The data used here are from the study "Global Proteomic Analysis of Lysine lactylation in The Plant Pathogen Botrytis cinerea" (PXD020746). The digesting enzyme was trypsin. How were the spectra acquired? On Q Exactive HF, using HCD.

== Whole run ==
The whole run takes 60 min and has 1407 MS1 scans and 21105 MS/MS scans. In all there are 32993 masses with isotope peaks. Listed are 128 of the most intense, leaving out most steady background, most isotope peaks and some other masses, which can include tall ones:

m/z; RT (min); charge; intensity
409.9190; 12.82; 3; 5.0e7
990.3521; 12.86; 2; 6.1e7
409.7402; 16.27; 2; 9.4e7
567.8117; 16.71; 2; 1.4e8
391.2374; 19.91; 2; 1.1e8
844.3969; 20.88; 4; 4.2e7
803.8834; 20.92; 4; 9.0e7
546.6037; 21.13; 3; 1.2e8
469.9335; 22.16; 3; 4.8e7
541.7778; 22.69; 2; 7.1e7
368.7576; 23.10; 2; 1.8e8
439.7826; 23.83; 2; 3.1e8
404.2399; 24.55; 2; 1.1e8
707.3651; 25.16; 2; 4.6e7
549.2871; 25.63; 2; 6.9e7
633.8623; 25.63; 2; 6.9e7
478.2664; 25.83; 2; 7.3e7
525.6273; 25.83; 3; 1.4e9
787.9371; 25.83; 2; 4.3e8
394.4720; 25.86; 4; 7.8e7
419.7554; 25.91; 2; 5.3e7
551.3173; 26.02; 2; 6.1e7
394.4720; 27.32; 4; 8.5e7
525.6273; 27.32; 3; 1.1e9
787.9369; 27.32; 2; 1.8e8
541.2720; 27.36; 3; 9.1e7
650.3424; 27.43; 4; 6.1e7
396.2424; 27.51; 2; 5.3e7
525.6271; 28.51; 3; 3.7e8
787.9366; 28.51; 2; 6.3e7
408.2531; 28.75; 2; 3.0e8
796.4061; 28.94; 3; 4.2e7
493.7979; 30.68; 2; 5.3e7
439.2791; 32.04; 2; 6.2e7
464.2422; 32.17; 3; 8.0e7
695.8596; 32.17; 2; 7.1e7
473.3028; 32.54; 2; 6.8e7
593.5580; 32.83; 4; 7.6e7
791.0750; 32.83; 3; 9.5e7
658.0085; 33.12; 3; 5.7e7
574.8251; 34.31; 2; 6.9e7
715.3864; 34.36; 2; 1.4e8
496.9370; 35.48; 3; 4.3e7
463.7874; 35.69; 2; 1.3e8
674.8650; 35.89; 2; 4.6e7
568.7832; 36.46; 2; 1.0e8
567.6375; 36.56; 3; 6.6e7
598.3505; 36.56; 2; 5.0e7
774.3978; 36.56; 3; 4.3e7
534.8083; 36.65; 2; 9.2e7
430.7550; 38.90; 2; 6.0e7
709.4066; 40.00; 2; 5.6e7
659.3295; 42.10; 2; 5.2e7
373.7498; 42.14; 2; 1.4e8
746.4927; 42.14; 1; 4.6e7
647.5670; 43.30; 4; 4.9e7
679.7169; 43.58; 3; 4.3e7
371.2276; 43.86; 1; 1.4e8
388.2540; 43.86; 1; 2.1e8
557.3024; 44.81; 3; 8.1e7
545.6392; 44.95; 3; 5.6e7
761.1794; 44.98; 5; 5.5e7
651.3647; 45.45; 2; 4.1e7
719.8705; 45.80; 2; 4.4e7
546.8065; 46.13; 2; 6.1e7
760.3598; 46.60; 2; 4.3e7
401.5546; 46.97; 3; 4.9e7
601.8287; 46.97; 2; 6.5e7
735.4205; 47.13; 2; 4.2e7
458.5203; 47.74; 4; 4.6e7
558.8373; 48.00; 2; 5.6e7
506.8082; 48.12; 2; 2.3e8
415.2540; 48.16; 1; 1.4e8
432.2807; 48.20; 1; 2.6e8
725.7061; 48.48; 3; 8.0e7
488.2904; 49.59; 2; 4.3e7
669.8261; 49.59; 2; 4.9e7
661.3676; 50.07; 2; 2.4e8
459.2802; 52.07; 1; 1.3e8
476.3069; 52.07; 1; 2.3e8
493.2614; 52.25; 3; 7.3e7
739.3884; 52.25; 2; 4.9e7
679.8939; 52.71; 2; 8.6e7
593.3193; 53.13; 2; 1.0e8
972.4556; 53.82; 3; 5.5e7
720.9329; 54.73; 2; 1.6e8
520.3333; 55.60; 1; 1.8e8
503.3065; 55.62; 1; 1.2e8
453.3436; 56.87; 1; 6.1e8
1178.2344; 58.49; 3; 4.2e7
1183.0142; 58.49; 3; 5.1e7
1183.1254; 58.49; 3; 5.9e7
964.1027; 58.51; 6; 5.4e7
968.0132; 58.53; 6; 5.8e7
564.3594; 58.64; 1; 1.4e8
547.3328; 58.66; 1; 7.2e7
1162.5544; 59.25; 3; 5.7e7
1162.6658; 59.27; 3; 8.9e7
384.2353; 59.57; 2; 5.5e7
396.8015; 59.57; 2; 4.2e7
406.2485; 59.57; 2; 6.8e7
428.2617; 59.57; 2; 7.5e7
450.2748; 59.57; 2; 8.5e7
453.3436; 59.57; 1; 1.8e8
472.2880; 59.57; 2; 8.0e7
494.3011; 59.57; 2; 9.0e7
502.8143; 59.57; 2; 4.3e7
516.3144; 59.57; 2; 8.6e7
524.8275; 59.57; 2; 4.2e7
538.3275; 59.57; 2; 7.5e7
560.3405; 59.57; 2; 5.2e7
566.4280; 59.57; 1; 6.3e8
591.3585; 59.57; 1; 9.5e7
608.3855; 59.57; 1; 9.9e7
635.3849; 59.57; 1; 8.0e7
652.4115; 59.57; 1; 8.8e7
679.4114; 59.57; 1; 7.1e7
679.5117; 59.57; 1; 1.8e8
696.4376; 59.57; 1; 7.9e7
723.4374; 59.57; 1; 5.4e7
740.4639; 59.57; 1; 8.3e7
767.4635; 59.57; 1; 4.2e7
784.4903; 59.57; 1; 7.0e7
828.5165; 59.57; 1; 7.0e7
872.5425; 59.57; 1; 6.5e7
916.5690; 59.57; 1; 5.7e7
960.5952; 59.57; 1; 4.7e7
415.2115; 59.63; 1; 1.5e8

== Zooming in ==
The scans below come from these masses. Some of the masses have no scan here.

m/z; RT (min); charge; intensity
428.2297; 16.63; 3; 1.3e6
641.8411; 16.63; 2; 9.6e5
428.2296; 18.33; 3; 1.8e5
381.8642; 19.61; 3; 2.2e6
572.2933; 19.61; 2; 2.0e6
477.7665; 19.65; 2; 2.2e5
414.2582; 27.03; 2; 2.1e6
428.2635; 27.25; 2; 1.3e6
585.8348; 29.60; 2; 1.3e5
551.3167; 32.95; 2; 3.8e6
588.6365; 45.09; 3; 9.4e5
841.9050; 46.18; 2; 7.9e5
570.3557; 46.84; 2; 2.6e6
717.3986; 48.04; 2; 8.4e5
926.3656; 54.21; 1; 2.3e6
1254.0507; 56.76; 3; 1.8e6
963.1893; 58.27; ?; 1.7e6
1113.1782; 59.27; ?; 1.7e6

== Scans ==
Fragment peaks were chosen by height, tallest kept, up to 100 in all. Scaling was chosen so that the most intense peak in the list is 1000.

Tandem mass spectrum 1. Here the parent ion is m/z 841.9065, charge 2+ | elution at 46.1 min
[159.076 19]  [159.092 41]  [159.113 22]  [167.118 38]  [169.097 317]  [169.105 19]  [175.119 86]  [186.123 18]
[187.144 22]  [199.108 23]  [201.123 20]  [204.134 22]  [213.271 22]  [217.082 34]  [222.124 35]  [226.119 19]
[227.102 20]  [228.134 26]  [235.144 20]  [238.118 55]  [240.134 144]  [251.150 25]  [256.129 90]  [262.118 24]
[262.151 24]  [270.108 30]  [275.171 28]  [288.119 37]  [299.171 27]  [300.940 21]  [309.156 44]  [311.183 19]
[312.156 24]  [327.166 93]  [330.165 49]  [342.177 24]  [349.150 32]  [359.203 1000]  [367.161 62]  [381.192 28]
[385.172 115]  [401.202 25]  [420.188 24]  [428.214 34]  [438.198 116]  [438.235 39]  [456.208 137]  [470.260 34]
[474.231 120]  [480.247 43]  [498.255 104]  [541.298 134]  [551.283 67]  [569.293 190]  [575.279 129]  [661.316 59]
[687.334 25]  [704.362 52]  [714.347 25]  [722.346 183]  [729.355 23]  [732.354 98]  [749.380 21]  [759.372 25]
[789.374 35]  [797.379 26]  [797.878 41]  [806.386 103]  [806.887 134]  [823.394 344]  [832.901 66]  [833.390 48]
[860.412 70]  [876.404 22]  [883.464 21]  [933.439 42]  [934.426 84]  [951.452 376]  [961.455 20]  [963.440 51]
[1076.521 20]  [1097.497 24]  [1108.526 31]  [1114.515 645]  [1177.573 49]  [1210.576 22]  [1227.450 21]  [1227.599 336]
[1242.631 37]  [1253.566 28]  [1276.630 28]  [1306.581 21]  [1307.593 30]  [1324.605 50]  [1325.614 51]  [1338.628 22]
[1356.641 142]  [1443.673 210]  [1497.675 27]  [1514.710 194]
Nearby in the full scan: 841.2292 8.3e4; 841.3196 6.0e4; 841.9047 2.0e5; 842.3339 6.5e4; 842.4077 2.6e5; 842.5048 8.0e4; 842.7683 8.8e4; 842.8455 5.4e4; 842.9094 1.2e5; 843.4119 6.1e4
Peptide call: APASELYQTFTDPSR
Estimated confidence: 0.99
Next best: none
Fragment annotation: internal-AS at 159.076; b2 at 169.097; y1 at 175.119; internal-SE at 217.082; b3-18 at 222.124; internal-PAS-18 at 238.118; b3 at 240.134; internal-PAS at 256.129; y2 at 262.151; internal-ASE-18 at 270.108; internal-ASE at 288.119; a4 at 299.171; b4-18 at 309.156; internal-SEL-18 at 312.156; b4 at 327.166; internal-SEL at 330.165; y3-17 at 342.177; y3 at 359.203; internal-PASE at 385.172; internal-ASEL at 401.202; a5 at 428.214; b5-18 at 438.198; b5 at 456.208; y4 at 474.231; internal-PASEL at 498.255; a6 at 541.298; b6-18 at 551.283; b6 at 569.293; y5 at 575.279; internal-PASELY at 661.316; a7 at 704.362; b7-18 at 714.347; y6 at 722.346; b7 at 732.354; y14-18^2 at 797.379; y14-17^2 at 797.878; y14^2 at 806.386; y14^2 iso1 at 806.887; y7 at 823.394; prec-18^2 at 832.901; prec-17^2 at 833.390; b8 at 860.412; y8-18 at 933.439; y8-17 at 934.426; y8 at 951.452; b9 at 961.455; y9-17 at 1097.497; b10 at 1108.526; y9 at 1114.515; y10-17 at 1210.576; y10 at 1227.599; b12 at 1324.605; b12 iso1 at 1325.614; y11-18 at 1338.628; y11 at 1356.641; y12 at 1443.673; y13-17 at 1497.675; y13 at 1514.710

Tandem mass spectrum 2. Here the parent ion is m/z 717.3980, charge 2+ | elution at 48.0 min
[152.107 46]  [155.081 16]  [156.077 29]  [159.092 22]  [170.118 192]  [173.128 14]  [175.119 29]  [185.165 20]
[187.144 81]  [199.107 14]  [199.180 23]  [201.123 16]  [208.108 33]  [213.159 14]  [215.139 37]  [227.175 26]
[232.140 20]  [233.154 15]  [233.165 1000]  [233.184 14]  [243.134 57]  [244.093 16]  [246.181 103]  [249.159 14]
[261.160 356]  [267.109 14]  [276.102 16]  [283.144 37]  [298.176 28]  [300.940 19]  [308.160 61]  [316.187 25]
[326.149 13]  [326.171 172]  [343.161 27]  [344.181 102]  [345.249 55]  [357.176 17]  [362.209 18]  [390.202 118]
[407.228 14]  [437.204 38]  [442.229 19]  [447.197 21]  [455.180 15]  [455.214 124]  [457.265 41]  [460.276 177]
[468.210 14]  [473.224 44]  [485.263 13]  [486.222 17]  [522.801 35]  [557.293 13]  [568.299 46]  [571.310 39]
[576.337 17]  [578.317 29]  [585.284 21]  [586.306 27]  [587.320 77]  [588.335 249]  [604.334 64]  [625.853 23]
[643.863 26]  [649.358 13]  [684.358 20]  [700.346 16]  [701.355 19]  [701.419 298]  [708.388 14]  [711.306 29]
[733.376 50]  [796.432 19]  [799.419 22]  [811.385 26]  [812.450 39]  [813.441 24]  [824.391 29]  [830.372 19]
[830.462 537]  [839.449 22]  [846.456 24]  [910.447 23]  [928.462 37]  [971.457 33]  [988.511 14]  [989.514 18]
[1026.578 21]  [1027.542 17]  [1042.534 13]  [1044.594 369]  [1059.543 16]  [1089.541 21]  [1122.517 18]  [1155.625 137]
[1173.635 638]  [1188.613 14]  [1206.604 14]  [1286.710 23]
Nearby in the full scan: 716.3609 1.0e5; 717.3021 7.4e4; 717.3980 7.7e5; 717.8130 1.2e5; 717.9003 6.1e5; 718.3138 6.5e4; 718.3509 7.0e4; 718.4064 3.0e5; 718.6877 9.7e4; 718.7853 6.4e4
Peptide call: FIEK[hydroxyisobutyryl]EIQDVVK
Estimated confidence: 0.90
Next best: none
Fragment annotation: internal-IE-28 at 215.139; a2 at 233.165; internal-IE at 243.134; internal-QD at 244.093; y2 at 246.181; b2 at 261.160; internal-EK[hydroxyisobutyryl]-28 at 316.187; internal-EK[hydroxyisobutyryl]-18 at 326.171; internal-QDV at 343.161; internal-EK[hydroxyisobutyryl] at 344.181; y3 at 345.249; internal-IQD at 357.176; a3 at 362.209; b3 at 390.202; internal-QDVV at 442.229; internal-EK[hydroxyisobutyryl]E-18 at 455.214; internal-IEK[hydroxyisobutyryl] at 457.265; y4 at 460.276; internal-EK[hydroxyisobutyryl]E at 473.224; internal-EIQD at 486.222; y8^2 at 522.801; y5-17 at 571.310; a4 at 576.337; y9-18^2 at 578.317; internal-IEK[hydroxyisobutyryl]E at 586.306; y9^2 at 587.320; y5 at 588.335; b4 at 604.334; y10^2 at 643.863; y6 at 701.419; prec-18^2 at 708.388; b5 at 733.376; y7-18 at 812.450; y7-17 at 813.441; y7 at 830.462; b6 at 846.456; y8-18 at 1026.578; y8 at 1044.594; b8 at 1089.541; y9-18 at 1155.625; y9 at 1173.635; b9 at 1188.613; y10 at 1286.710

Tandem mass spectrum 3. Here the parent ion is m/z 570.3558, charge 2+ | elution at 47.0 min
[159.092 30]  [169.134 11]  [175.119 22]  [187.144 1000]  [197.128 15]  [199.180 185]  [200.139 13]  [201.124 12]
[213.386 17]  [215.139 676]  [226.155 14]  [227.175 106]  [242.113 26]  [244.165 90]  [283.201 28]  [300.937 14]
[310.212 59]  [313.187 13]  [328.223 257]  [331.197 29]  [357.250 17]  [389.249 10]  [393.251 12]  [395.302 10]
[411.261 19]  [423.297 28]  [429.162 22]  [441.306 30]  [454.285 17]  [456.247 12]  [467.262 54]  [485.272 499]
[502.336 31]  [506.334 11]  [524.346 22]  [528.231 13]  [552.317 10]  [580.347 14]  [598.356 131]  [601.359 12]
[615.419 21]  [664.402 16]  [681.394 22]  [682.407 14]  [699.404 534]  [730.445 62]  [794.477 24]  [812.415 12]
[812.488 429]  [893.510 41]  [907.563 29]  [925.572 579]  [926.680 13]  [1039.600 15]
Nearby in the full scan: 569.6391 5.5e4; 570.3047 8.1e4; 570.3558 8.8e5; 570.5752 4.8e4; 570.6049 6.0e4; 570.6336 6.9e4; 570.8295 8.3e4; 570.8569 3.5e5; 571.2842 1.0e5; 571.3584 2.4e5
Peptide call: TIIITLPGSPK
Estimated confidence: 0.99
Next best: none
Fragment annotation: a2 at 187.144; b2-18 at 197.128; internal-II-28 at 199.180; b2 at 215.139; y2-18 at 226.155; internal-II at 227.175; internal-PGS at 242.113; y2 at 244.165; b3-18 at 310.212; y3-18 at 313.187; b3 at 328.223; y3 at 331.197; b4-18 at 423.297; b4 at 441.306; y9-18^2 at 454.285; y5-18 at 467.262; y5 at 485.272; b5-18 at 524.346; y6-18 at 580.347; y6 at 598.356; y7-18 at 681.394; y7 at 699.404; y8-18 at 794.477; y8 at 812.488; y9-18 at 907.563; y9 at 925.572

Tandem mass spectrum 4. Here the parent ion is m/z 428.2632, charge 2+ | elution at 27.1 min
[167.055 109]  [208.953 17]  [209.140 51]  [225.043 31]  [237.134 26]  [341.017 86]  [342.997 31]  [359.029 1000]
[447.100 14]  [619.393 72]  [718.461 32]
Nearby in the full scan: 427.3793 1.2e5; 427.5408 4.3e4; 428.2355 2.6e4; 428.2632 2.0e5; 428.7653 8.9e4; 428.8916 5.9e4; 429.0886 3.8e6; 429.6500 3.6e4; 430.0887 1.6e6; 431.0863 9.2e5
Peptide call: HVALFIR
Estimated confidence: 0.90
Next best: none
Fragment annotation: a2 at 209.140; b2 at 237.134; y5 at 619.393; y6 at 718.461

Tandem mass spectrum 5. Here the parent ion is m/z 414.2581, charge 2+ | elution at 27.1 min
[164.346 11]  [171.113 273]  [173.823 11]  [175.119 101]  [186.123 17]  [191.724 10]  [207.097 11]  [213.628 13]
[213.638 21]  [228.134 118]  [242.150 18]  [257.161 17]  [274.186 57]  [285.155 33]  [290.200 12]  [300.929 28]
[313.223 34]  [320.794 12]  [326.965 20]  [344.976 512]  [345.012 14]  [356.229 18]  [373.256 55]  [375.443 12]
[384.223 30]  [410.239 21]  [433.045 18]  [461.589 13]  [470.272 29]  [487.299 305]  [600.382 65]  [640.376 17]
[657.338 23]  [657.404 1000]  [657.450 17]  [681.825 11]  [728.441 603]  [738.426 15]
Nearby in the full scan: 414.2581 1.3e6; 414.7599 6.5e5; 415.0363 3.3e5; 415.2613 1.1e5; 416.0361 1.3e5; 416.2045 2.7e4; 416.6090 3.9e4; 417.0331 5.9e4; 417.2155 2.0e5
Peptide call: VAGLNVVR
Estimated confidence: 0.99
Next best: none
Fragment annotation: b2 at 171.113; y1 at 175.119; b3 at 228.134; internal-AGL at 242.150; y2-17 at 257.161; y2 at 274.186; internal-GLN at 285.155; y3-17 at 356.229; y3 at 373.256; internal-GLNV at 384.223; y4-17 at 470.272; y4 at 487.299; y5 at 600.382; y6-17 at 640.376; y6 at 657.404; y7 at 728.441

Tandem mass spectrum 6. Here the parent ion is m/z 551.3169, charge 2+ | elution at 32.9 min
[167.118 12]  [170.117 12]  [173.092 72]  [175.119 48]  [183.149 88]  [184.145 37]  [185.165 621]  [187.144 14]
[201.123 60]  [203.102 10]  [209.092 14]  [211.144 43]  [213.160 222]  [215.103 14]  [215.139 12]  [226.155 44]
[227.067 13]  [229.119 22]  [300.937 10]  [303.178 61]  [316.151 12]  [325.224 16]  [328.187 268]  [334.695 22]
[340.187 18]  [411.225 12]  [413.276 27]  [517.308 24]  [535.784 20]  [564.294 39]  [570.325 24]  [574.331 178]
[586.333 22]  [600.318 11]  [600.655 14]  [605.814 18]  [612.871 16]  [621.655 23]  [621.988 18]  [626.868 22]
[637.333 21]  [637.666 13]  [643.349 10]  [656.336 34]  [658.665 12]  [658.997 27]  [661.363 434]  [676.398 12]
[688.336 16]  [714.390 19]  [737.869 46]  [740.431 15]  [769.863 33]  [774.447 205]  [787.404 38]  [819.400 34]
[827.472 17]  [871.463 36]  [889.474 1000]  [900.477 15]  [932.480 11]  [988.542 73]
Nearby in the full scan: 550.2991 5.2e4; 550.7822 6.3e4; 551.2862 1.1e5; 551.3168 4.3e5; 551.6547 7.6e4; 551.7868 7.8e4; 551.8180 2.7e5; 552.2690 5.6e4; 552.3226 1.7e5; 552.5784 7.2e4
Peptide call: LVDLSGK[hydroxyisobutyryl]GAR
Estimated confidence: 0.90
Next best: none
Fragment annotation: y1 at 175.119; a2 at 185.165; internal-LS at 201.123; b2 at 213.160; internal-VD at 215.103; internal-DL at 229.119; y3 at 303.178; internal-DLS at 316.151; b3 at 328.187; y4 at 517.308; y5 at 574.331; y6-18 at 643.349; y6 at 661.363; y7 at 774.447; y8-18 at 871.463; y8 at 889.474; y9 at 988.542

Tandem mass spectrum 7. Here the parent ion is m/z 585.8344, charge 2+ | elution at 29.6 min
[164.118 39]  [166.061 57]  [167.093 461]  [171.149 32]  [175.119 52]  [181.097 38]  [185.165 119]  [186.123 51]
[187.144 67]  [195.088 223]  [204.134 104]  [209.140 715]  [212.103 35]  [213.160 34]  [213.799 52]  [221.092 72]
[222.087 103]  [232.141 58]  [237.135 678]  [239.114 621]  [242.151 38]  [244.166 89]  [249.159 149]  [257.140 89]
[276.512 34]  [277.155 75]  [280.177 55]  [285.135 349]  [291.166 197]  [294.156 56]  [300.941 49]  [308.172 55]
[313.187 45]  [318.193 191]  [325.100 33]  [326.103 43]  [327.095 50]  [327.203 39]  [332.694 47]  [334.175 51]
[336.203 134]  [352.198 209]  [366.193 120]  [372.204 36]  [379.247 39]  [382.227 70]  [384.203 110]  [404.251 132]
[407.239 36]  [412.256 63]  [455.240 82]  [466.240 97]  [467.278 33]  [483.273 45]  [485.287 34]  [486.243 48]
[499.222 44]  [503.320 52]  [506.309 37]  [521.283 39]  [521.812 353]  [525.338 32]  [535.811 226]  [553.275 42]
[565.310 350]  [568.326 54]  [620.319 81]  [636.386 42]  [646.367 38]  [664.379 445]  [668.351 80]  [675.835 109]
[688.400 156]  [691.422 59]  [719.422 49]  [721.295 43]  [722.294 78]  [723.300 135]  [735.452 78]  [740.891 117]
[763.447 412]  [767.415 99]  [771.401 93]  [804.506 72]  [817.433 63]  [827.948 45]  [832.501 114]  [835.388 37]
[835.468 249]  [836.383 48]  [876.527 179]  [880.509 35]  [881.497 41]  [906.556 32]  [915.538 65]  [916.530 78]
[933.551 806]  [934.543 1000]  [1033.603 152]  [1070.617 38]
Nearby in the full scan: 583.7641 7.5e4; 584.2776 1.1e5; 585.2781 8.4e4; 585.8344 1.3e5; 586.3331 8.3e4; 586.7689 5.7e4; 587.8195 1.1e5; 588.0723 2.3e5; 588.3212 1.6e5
Peptide call: HVVFGQVLSGK
Estimated confidence: 0.99
Next best: none
Fragment annotation: y2-18 at 186.123; y2 at 204.134; a2 at 209.140; b2 at 237.135; y3 at 291.166; b3-18 at 318.193; b3 at 336.203; y4 at 404.251; b4 at 483.273; y5 at 503.320; b6 at 668.351; y7 at 688.400; b7 at 767.415; y8 at 835.468; b8 at 880.509; y9-18 at 916.530; y9 at 934.543; y10 at 1033.603

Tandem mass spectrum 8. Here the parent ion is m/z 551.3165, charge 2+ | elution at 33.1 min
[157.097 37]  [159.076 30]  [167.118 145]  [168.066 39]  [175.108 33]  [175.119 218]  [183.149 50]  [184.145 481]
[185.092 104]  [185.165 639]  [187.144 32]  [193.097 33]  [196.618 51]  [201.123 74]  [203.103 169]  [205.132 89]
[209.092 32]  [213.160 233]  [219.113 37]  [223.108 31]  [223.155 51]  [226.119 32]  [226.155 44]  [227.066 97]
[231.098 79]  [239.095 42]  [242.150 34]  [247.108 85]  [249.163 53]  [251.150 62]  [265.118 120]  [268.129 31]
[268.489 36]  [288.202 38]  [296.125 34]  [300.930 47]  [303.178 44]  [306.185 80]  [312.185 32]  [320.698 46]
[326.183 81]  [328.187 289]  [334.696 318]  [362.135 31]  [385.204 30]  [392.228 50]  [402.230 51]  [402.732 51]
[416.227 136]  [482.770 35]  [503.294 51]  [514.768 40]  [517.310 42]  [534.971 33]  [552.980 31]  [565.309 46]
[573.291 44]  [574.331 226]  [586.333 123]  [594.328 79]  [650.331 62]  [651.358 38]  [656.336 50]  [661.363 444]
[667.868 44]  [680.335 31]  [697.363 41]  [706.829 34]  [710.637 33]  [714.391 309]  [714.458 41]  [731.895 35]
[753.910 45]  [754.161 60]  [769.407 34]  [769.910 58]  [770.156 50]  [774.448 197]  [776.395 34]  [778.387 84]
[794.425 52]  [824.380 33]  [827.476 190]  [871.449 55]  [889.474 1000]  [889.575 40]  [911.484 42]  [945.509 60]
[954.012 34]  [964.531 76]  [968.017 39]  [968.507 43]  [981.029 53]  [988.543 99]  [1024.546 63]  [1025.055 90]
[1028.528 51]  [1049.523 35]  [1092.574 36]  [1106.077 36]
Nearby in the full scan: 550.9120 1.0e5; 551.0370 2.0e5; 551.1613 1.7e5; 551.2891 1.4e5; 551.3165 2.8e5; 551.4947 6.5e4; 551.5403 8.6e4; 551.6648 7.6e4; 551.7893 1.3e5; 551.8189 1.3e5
The same precursor as scan 6 and at about the same time. The peaks in common include that scan's y1, y3, y4, y5, y6, y7, y8 and y9.
Peptide call: LVDLSGK[hydroxyisobutyryl]GAR
Estimated confidence: 0.90
Next best: none
Fragment annotation: y1 at 175.119; a2 at 185.165; b2 at 213.160; y3 at 303.178; b3 at 328.187; y4 at 517.310; y5 at 574.331; y6 at 661.363; y7 at 774.448; y8 at 889.474; y9 at 988.543

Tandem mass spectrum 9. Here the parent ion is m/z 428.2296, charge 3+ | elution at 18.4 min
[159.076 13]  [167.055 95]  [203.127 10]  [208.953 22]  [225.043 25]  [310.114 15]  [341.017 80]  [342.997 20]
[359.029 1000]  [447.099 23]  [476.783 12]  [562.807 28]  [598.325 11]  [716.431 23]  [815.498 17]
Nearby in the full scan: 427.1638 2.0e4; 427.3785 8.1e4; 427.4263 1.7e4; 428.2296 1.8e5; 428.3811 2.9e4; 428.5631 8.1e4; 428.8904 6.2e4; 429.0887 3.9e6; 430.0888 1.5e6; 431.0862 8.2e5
Peptide call: SADGHVLNK[hydroxyisobutyryl]GAK
Estimated confidence: 0.35
Next best: none
Fragment annotation: b2 at 159.076; y8^2 at 476.783; y10^2 at 562.807; y11^2 at 598.325; y6 at 716.431; y7 at 815.498

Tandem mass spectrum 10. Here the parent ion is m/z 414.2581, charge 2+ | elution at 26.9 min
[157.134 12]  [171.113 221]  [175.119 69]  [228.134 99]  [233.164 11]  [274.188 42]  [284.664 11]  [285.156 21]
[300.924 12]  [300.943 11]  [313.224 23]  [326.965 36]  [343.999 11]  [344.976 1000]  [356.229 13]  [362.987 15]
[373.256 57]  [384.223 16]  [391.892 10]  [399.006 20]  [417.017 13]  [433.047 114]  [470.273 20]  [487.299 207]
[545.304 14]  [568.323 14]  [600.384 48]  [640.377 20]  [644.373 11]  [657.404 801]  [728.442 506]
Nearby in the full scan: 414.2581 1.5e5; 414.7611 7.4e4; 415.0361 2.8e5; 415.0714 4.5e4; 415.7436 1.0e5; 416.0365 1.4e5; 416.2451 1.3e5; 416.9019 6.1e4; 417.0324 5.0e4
Same precursor as scan 5 and at about the same time. The peaks in common include scan 5's b3, y1, y2, y3, y4, y5, y6 and y7.
Peptide call: VAGLNVVR
Estimated confidence: 0.99
Next best: none
Fragment annotation: b2 at 171.113; y1 at 175.119; b3 at 228.134; y2 at 274.188; internal-GLN at 285.156; y3-17 at 356.229; y3 at 373.256; internal-GLNV at 384.223; y4-17 at 470.273; y4 at 487.299; y5 at 600.384; y6-17 at 640.377; y6 at 657.404; y7 at 728.442

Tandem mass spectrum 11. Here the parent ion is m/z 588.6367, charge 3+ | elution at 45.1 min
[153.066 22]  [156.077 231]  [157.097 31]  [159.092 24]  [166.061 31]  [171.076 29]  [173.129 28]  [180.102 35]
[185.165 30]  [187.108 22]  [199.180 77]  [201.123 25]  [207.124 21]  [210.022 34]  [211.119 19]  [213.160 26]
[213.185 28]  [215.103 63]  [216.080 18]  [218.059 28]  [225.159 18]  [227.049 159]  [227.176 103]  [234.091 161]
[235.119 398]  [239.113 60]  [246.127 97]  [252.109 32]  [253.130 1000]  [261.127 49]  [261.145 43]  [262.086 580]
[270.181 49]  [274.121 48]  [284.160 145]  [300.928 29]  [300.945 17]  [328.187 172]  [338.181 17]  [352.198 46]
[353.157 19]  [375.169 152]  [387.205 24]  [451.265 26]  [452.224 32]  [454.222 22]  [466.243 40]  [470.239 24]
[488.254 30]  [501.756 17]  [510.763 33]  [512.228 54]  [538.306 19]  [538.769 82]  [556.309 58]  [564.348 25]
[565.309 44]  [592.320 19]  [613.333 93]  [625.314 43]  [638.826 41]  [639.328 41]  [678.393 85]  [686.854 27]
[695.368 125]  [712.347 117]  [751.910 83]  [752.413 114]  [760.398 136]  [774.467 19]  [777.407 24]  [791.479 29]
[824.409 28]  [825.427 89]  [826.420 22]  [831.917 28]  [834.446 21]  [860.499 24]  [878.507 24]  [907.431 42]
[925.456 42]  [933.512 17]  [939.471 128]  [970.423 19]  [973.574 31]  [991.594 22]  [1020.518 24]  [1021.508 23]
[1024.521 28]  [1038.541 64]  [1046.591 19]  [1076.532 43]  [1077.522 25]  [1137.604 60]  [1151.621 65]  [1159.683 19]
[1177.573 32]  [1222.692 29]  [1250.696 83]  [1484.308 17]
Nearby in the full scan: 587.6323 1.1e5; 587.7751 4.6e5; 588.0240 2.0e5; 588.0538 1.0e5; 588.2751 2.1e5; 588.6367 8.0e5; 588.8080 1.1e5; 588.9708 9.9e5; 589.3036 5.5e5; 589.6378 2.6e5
Peptide call: TC[Carbamidomethyl]ILVTHNLSLC[Carbamidomethyl]VPH
Estimated confidence: 0.99
Next best: none
Fragment annotation: y1 at 156.077; internal-VT-28 at 173.129; internal-LV-28 at 185.165; internal-IL-28 at 199.180; internal-VT at 201.123; internal-TH-28 at 211.119; internal-LV at 213.160; internal-IL at 227.176; a2 at 234.091; y2-18 at 235.119; internal-TH at 239.113; internal-C[Carbamidomethyl]I-28 at 246.127; internal-HN at 252.109; y2 at 253.130; b2 at 262.086; internal-C[Carbamidomethyl]I at 274.121; internal-VTH at 338.181; y3 at 352.198; internal-THN at 353.157; b3 at 375.169; internal-C[Carbamidomethyl]IL at 387.205; internal-LVTH at 451.265; internal-VTHN at 452.224; internal-THNL at 466.243; b8^2 at 470.239; b4 at 488.254; y4 at 512.228; y9^2 at 538.769; y5 at 625.314; y11^2 at 638.826; y11^2 iso1 at 639.328; y12-17^2 at 686.854; y12^2 at 695.368; y6 at 712.347; y13^2 at 751.910; y13^2 iso1 at 752.413; b7 at 825.427; b8 at 939.471; y9 at 1076.532; y10 at 1177.573

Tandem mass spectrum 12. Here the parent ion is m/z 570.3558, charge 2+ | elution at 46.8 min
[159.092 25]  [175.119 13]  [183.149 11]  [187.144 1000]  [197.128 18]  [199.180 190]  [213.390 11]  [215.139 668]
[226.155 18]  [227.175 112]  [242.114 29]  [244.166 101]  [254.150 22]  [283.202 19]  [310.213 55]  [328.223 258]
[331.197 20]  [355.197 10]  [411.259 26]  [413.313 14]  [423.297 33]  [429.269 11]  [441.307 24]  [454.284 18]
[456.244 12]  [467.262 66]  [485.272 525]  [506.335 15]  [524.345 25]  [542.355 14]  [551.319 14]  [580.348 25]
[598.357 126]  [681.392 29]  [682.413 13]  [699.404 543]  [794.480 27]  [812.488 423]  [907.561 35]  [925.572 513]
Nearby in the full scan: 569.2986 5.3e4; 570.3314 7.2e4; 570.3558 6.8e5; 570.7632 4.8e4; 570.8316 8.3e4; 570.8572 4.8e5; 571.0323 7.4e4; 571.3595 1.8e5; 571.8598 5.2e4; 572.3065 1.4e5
Same precursor as scan 3 and at about the same time. Shared peaks include scan 3's b4, y2, y3, y5, y6, y7, y8 and y9.
Peptide call: TIIITLPGSPK
Estimated confidence: 0.99
Next best: none
Fragment annotation: a2 at 187.144; b2-18 at 197.128; internal-II-28 at 199.180; b2 at 215.139; y2-18 at 226.155; internal-II at 227.175; internal-PGS at 242.114; y2 at 244.166; b3-18 at 310.213; b3 at 328.223; y3 at 331.197; internal-LPGS at 355.197; a4 at 413.313; b4-18 at 423.297; b4 at 441.307; y9-18^2 at 454.284; y5-18 at 467.262; y5 at 485.272; b5-18 at 524.345; b5 at 542.355; y6-18 at 580.348; y6 at 598.357; y7-18 at 681.392; y7 at 699.404; y8-18 at 794.480; y8 at 812.488; y9-18 at 907.561; y9 at 925.572

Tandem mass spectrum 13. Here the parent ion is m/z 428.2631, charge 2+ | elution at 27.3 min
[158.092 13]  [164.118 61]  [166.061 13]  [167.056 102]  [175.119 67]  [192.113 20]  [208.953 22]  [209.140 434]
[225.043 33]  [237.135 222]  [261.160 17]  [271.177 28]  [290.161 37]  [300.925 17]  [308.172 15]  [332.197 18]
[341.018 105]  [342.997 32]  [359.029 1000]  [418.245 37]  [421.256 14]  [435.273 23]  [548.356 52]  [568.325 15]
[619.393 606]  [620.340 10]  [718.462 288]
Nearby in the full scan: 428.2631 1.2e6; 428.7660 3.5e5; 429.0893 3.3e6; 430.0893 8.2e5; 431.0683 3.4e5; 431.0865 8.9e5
Same precursor as scan 4 and at about the same time. Recurring here: that scan's b2, y5 and y6.
Peptide call: HVALFIR
Estimated confidence: 0.99
Next best: none
Fragment annotation: y1-17 at 158.092; y1 at 175.119; a2 at 209.140; b2 at 237.135; internal-LF at 261.160; y2-17 at 271.177; b3-18 at 290.161; b3 at 308.172; internal-ALF at 332.197; y3-17 at 418.245; b4 at 421.256; y3 at 435.273; y4 at 548.356; b5 at 568.325; y5 at 619.393; y6 at 718.462

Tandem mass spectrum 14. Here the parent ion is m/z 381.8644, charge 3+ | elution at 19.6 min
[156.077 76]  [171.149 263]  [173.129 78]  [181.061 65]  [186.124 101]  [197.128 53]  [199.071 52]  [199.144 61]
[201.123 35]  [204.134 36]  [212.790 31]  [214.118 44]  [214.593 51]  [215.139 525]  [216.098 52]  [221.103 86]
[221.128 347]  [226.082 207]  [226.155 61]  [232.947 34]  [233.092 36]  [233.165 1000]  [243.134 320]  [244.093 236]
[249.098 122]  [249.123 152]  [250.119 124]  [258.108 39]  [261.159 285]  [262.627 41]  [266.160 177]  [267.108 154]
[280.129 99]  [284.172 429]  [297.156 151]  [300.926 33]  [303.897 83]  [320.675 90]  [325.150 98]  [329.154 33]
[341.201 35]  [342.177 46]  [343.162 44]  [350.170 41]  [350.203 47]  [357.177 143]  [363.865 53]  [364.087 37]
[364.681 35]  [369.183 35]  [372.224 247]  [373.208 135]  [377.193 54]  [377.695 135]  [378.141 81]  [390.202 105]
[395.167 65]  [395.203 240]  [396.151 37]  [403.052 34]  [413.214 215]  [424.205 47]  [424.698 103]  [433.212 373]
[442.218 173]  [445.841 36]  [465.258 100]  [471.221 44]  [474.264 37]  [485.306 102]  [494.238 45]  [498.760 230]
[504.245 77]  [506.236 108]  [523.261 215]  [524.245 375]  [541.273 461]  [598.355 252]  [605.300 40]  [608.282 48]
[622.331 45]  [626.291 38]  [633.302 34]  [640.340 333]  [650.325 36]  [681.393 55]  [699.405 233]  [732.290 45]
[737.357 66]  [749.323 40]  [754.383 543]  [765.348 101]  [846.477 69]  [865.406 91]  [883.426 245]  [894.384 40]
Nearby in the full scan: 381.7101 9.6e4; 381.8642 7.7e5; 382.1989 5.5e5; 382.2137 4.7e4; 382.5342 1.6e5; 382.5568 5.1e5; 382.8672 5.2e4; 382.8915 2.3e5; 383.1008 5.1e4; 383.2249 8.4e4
Peptide call: FLENVQEHK
Estimated confidence: 0.99
Next best: none
Fragment annotation: internal-NV-28 at 186.124; internal-NV at 214.118; internal-LE-28 at 215.139; internal-EN-28 at 216.098; internal-EN-18 at 226.082; a2 at 233.165; internal-LE at 243.134; internal-EN at 244.093; internal-EH-18 at 249.098; internal-QE at 258.108; b2 at 261.159; y4-17^2 at 262.627; y2-18 at 266.160; internal-EH at 267.108; y2 at 284.172; y5^2 at 320.675; internal-ENV-18 at 325.150; internal-NVQ at 342.177; internal-ENV at 343.162; internal-LEN at 357.177; y6-17^2 at 369.183; y6^2 at 377.695; b3 at 390.202; internal-QEH at 395.167; y3-18 at 395.203; y3 at 413.214; y7-18^2 at 433.212; y7^2 at 442.218; internal-ENVQ at 471.221; internal-VQEH at 494.238; y8^2 at 498.760; b4 at 504.245; y4-18 at 523.261; y4-17 at 524.245; y4 at 541.273; y5-18 at 622.331; y5 at 640.340; y6-17 at 737.357; y6 at 754.383; y7 at 883.426

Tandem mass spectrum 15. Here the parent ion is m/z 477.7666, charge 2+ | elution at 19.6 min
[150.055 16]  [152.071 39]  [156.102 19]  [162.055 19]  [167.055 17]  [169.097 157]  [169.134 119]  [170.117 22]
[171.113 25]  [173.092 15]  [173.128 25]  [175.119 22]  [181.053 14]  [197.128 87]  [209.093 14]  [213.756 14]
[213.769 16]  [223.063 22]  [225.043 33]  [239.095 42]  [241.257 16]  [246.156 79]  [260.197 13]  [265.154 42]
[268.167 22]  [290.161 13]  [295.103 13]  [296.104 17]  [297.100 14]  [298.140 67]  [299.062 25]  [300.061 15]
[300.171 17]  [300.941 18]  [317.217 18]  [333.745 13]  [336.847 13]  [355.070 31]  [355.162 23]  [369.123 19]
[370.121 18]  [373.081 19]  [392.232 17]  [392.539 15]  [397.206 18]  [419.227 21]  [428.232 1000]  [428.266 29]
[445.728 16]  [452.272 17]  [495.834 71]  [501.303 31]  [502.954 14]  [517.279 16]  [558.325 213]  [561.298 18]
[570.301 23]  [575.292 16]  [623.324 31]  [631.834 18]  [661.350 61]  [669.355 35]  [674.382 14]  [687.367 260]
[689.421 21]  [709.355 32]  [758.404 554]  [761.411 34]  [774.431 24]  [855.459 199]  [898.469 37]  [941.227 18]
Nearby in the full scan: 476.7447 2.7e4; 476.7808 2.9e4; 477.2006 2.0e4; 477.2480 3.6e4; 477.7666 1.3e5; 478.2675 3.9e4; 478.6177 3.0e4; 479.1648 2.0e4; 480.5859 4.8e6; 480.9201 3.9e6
Peptide call: VPAEGPSGLK
Estimated confidence: 0.99
Next best: none
Fragment annotation: internal-PA at 169.097; a2 at 169.134; internal-GL at 171.113; b2 at 197.128; y2 at 260.197; b3 at 268.167; internal-PAE at 298.140; y3 at 317.217; internal-PAEG at 355.162; b4 at 397.206; y9-18^2 at 419.227; y9^2 at 428.232; y5 at 501.303; y6 at 558.325; y7-18 at 669.355; y7 at 687.367; y8 at 758.404; y9 at 855.459

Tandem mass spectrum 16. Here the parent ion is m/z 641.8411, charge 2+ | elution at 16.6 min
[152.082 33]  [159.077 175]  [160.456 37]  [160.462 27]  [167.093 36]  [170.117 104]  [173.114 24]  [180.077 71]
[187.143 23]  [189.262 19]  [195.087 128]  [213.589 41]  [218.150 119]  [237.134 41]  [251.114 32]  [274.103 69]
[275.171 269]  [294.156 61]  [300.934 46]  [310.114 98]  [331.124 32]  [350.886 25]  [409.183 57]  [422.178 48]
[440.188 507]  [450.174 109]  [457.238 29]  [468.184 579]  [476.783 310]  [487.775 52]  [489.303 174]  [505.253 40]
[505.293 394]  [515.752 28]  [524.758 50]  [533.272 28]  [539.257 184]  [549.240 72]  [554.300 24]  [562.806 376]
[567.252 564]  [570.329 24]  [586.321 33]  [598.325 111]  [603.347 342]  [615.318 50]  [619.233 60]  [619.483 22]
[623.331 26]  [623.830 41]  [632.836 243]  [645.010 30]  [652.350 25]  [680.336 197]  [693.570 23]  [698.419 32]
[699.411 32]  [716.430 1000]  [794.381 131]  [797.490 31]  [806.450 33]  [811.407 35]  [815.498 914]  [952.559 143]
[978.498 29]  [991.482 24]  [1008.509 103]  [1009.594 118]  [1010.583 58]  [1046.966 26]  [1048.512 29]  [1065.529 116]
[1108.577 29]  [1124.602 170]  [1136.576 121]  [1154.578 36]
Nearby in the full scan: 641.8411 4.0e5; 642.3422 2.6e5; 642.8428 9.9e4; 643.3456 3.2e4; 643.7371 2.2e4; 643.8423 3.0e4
Peptide call: SADGHVLNK[hydroxyisobutyryl]GAK
Estimated confidence: 0.90
Next best: none
Fragment annotation: b2 at 159.077; internal-GH-28 at 167.093; internal-GH at 195.087; y2 at 218.150; internal-HV at 237.134; b3 at 274.103; y3 at 275.171; internal-GHV at 294.156; internal-DGH at 310.114; b4 at 331.124; internal-DGHV at 409.183; a5 at 440.188; b5-18 at 450.174; internal-NK[hydroxyisobutyryl]GA at 457.238; b5 at 468.184; y8^2 at 476.783; y4 at 489.303; y9^2 at 505.293; b10-17^2 at 524.758; b10^2 at 533.272; a6 at 539.257; b6-18 at 549.240; y10^2 at 562.806; b6 at 567.252; y5-17 at 586.321; y11^2 at 598.325; y5 at 603.347; prec-18^2 at 632.836; b7 at 680.336; y6 at 716.430; b8 at 794.381; y7 at 815.498; y8 at 952.559; b9-17 at 991.482; b9 at 1008.509; b10-17 at 1048.512; b10 at 1065.529; a11 at 1108.577; y10 at 1124.602; b11 at 1136.576

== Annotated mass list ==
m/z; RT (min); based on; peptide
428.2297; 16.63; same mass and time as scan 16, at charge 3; SADGHVLNK[hydroxyisobutyryl]GAK
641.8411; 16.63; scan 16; SADGHVLNK[hydroxyisobutyryl]GAK
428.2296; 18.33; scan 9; SADGHVLNK[hydroxyisobutyryl]GAK (only a guess)
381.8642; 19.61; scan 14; FLENVQEHK
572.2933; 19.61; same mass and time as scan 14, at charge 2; FLENVQEHK
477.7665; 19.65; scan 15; VPAEGPSGLK
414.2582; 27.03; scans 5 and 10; VAGLNVVR
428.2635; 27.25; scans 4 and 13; HVALFIR
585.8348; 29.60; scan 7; HVVFGQVLSGK
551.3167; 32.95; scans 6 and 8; LVDLSGK[hydroxyisobutyryl]GAR
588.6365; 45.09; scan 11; TC[Carbamidomethyl]ILVTHNLSLC[Carbamidomethyl]VPH
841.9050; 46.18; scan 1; APASELYQTFTDPSR
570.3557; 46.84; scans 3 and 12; TIIITLPGSPK
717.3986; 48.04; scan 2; FIEK[hydroxyisobutyryl]EIQDVVK
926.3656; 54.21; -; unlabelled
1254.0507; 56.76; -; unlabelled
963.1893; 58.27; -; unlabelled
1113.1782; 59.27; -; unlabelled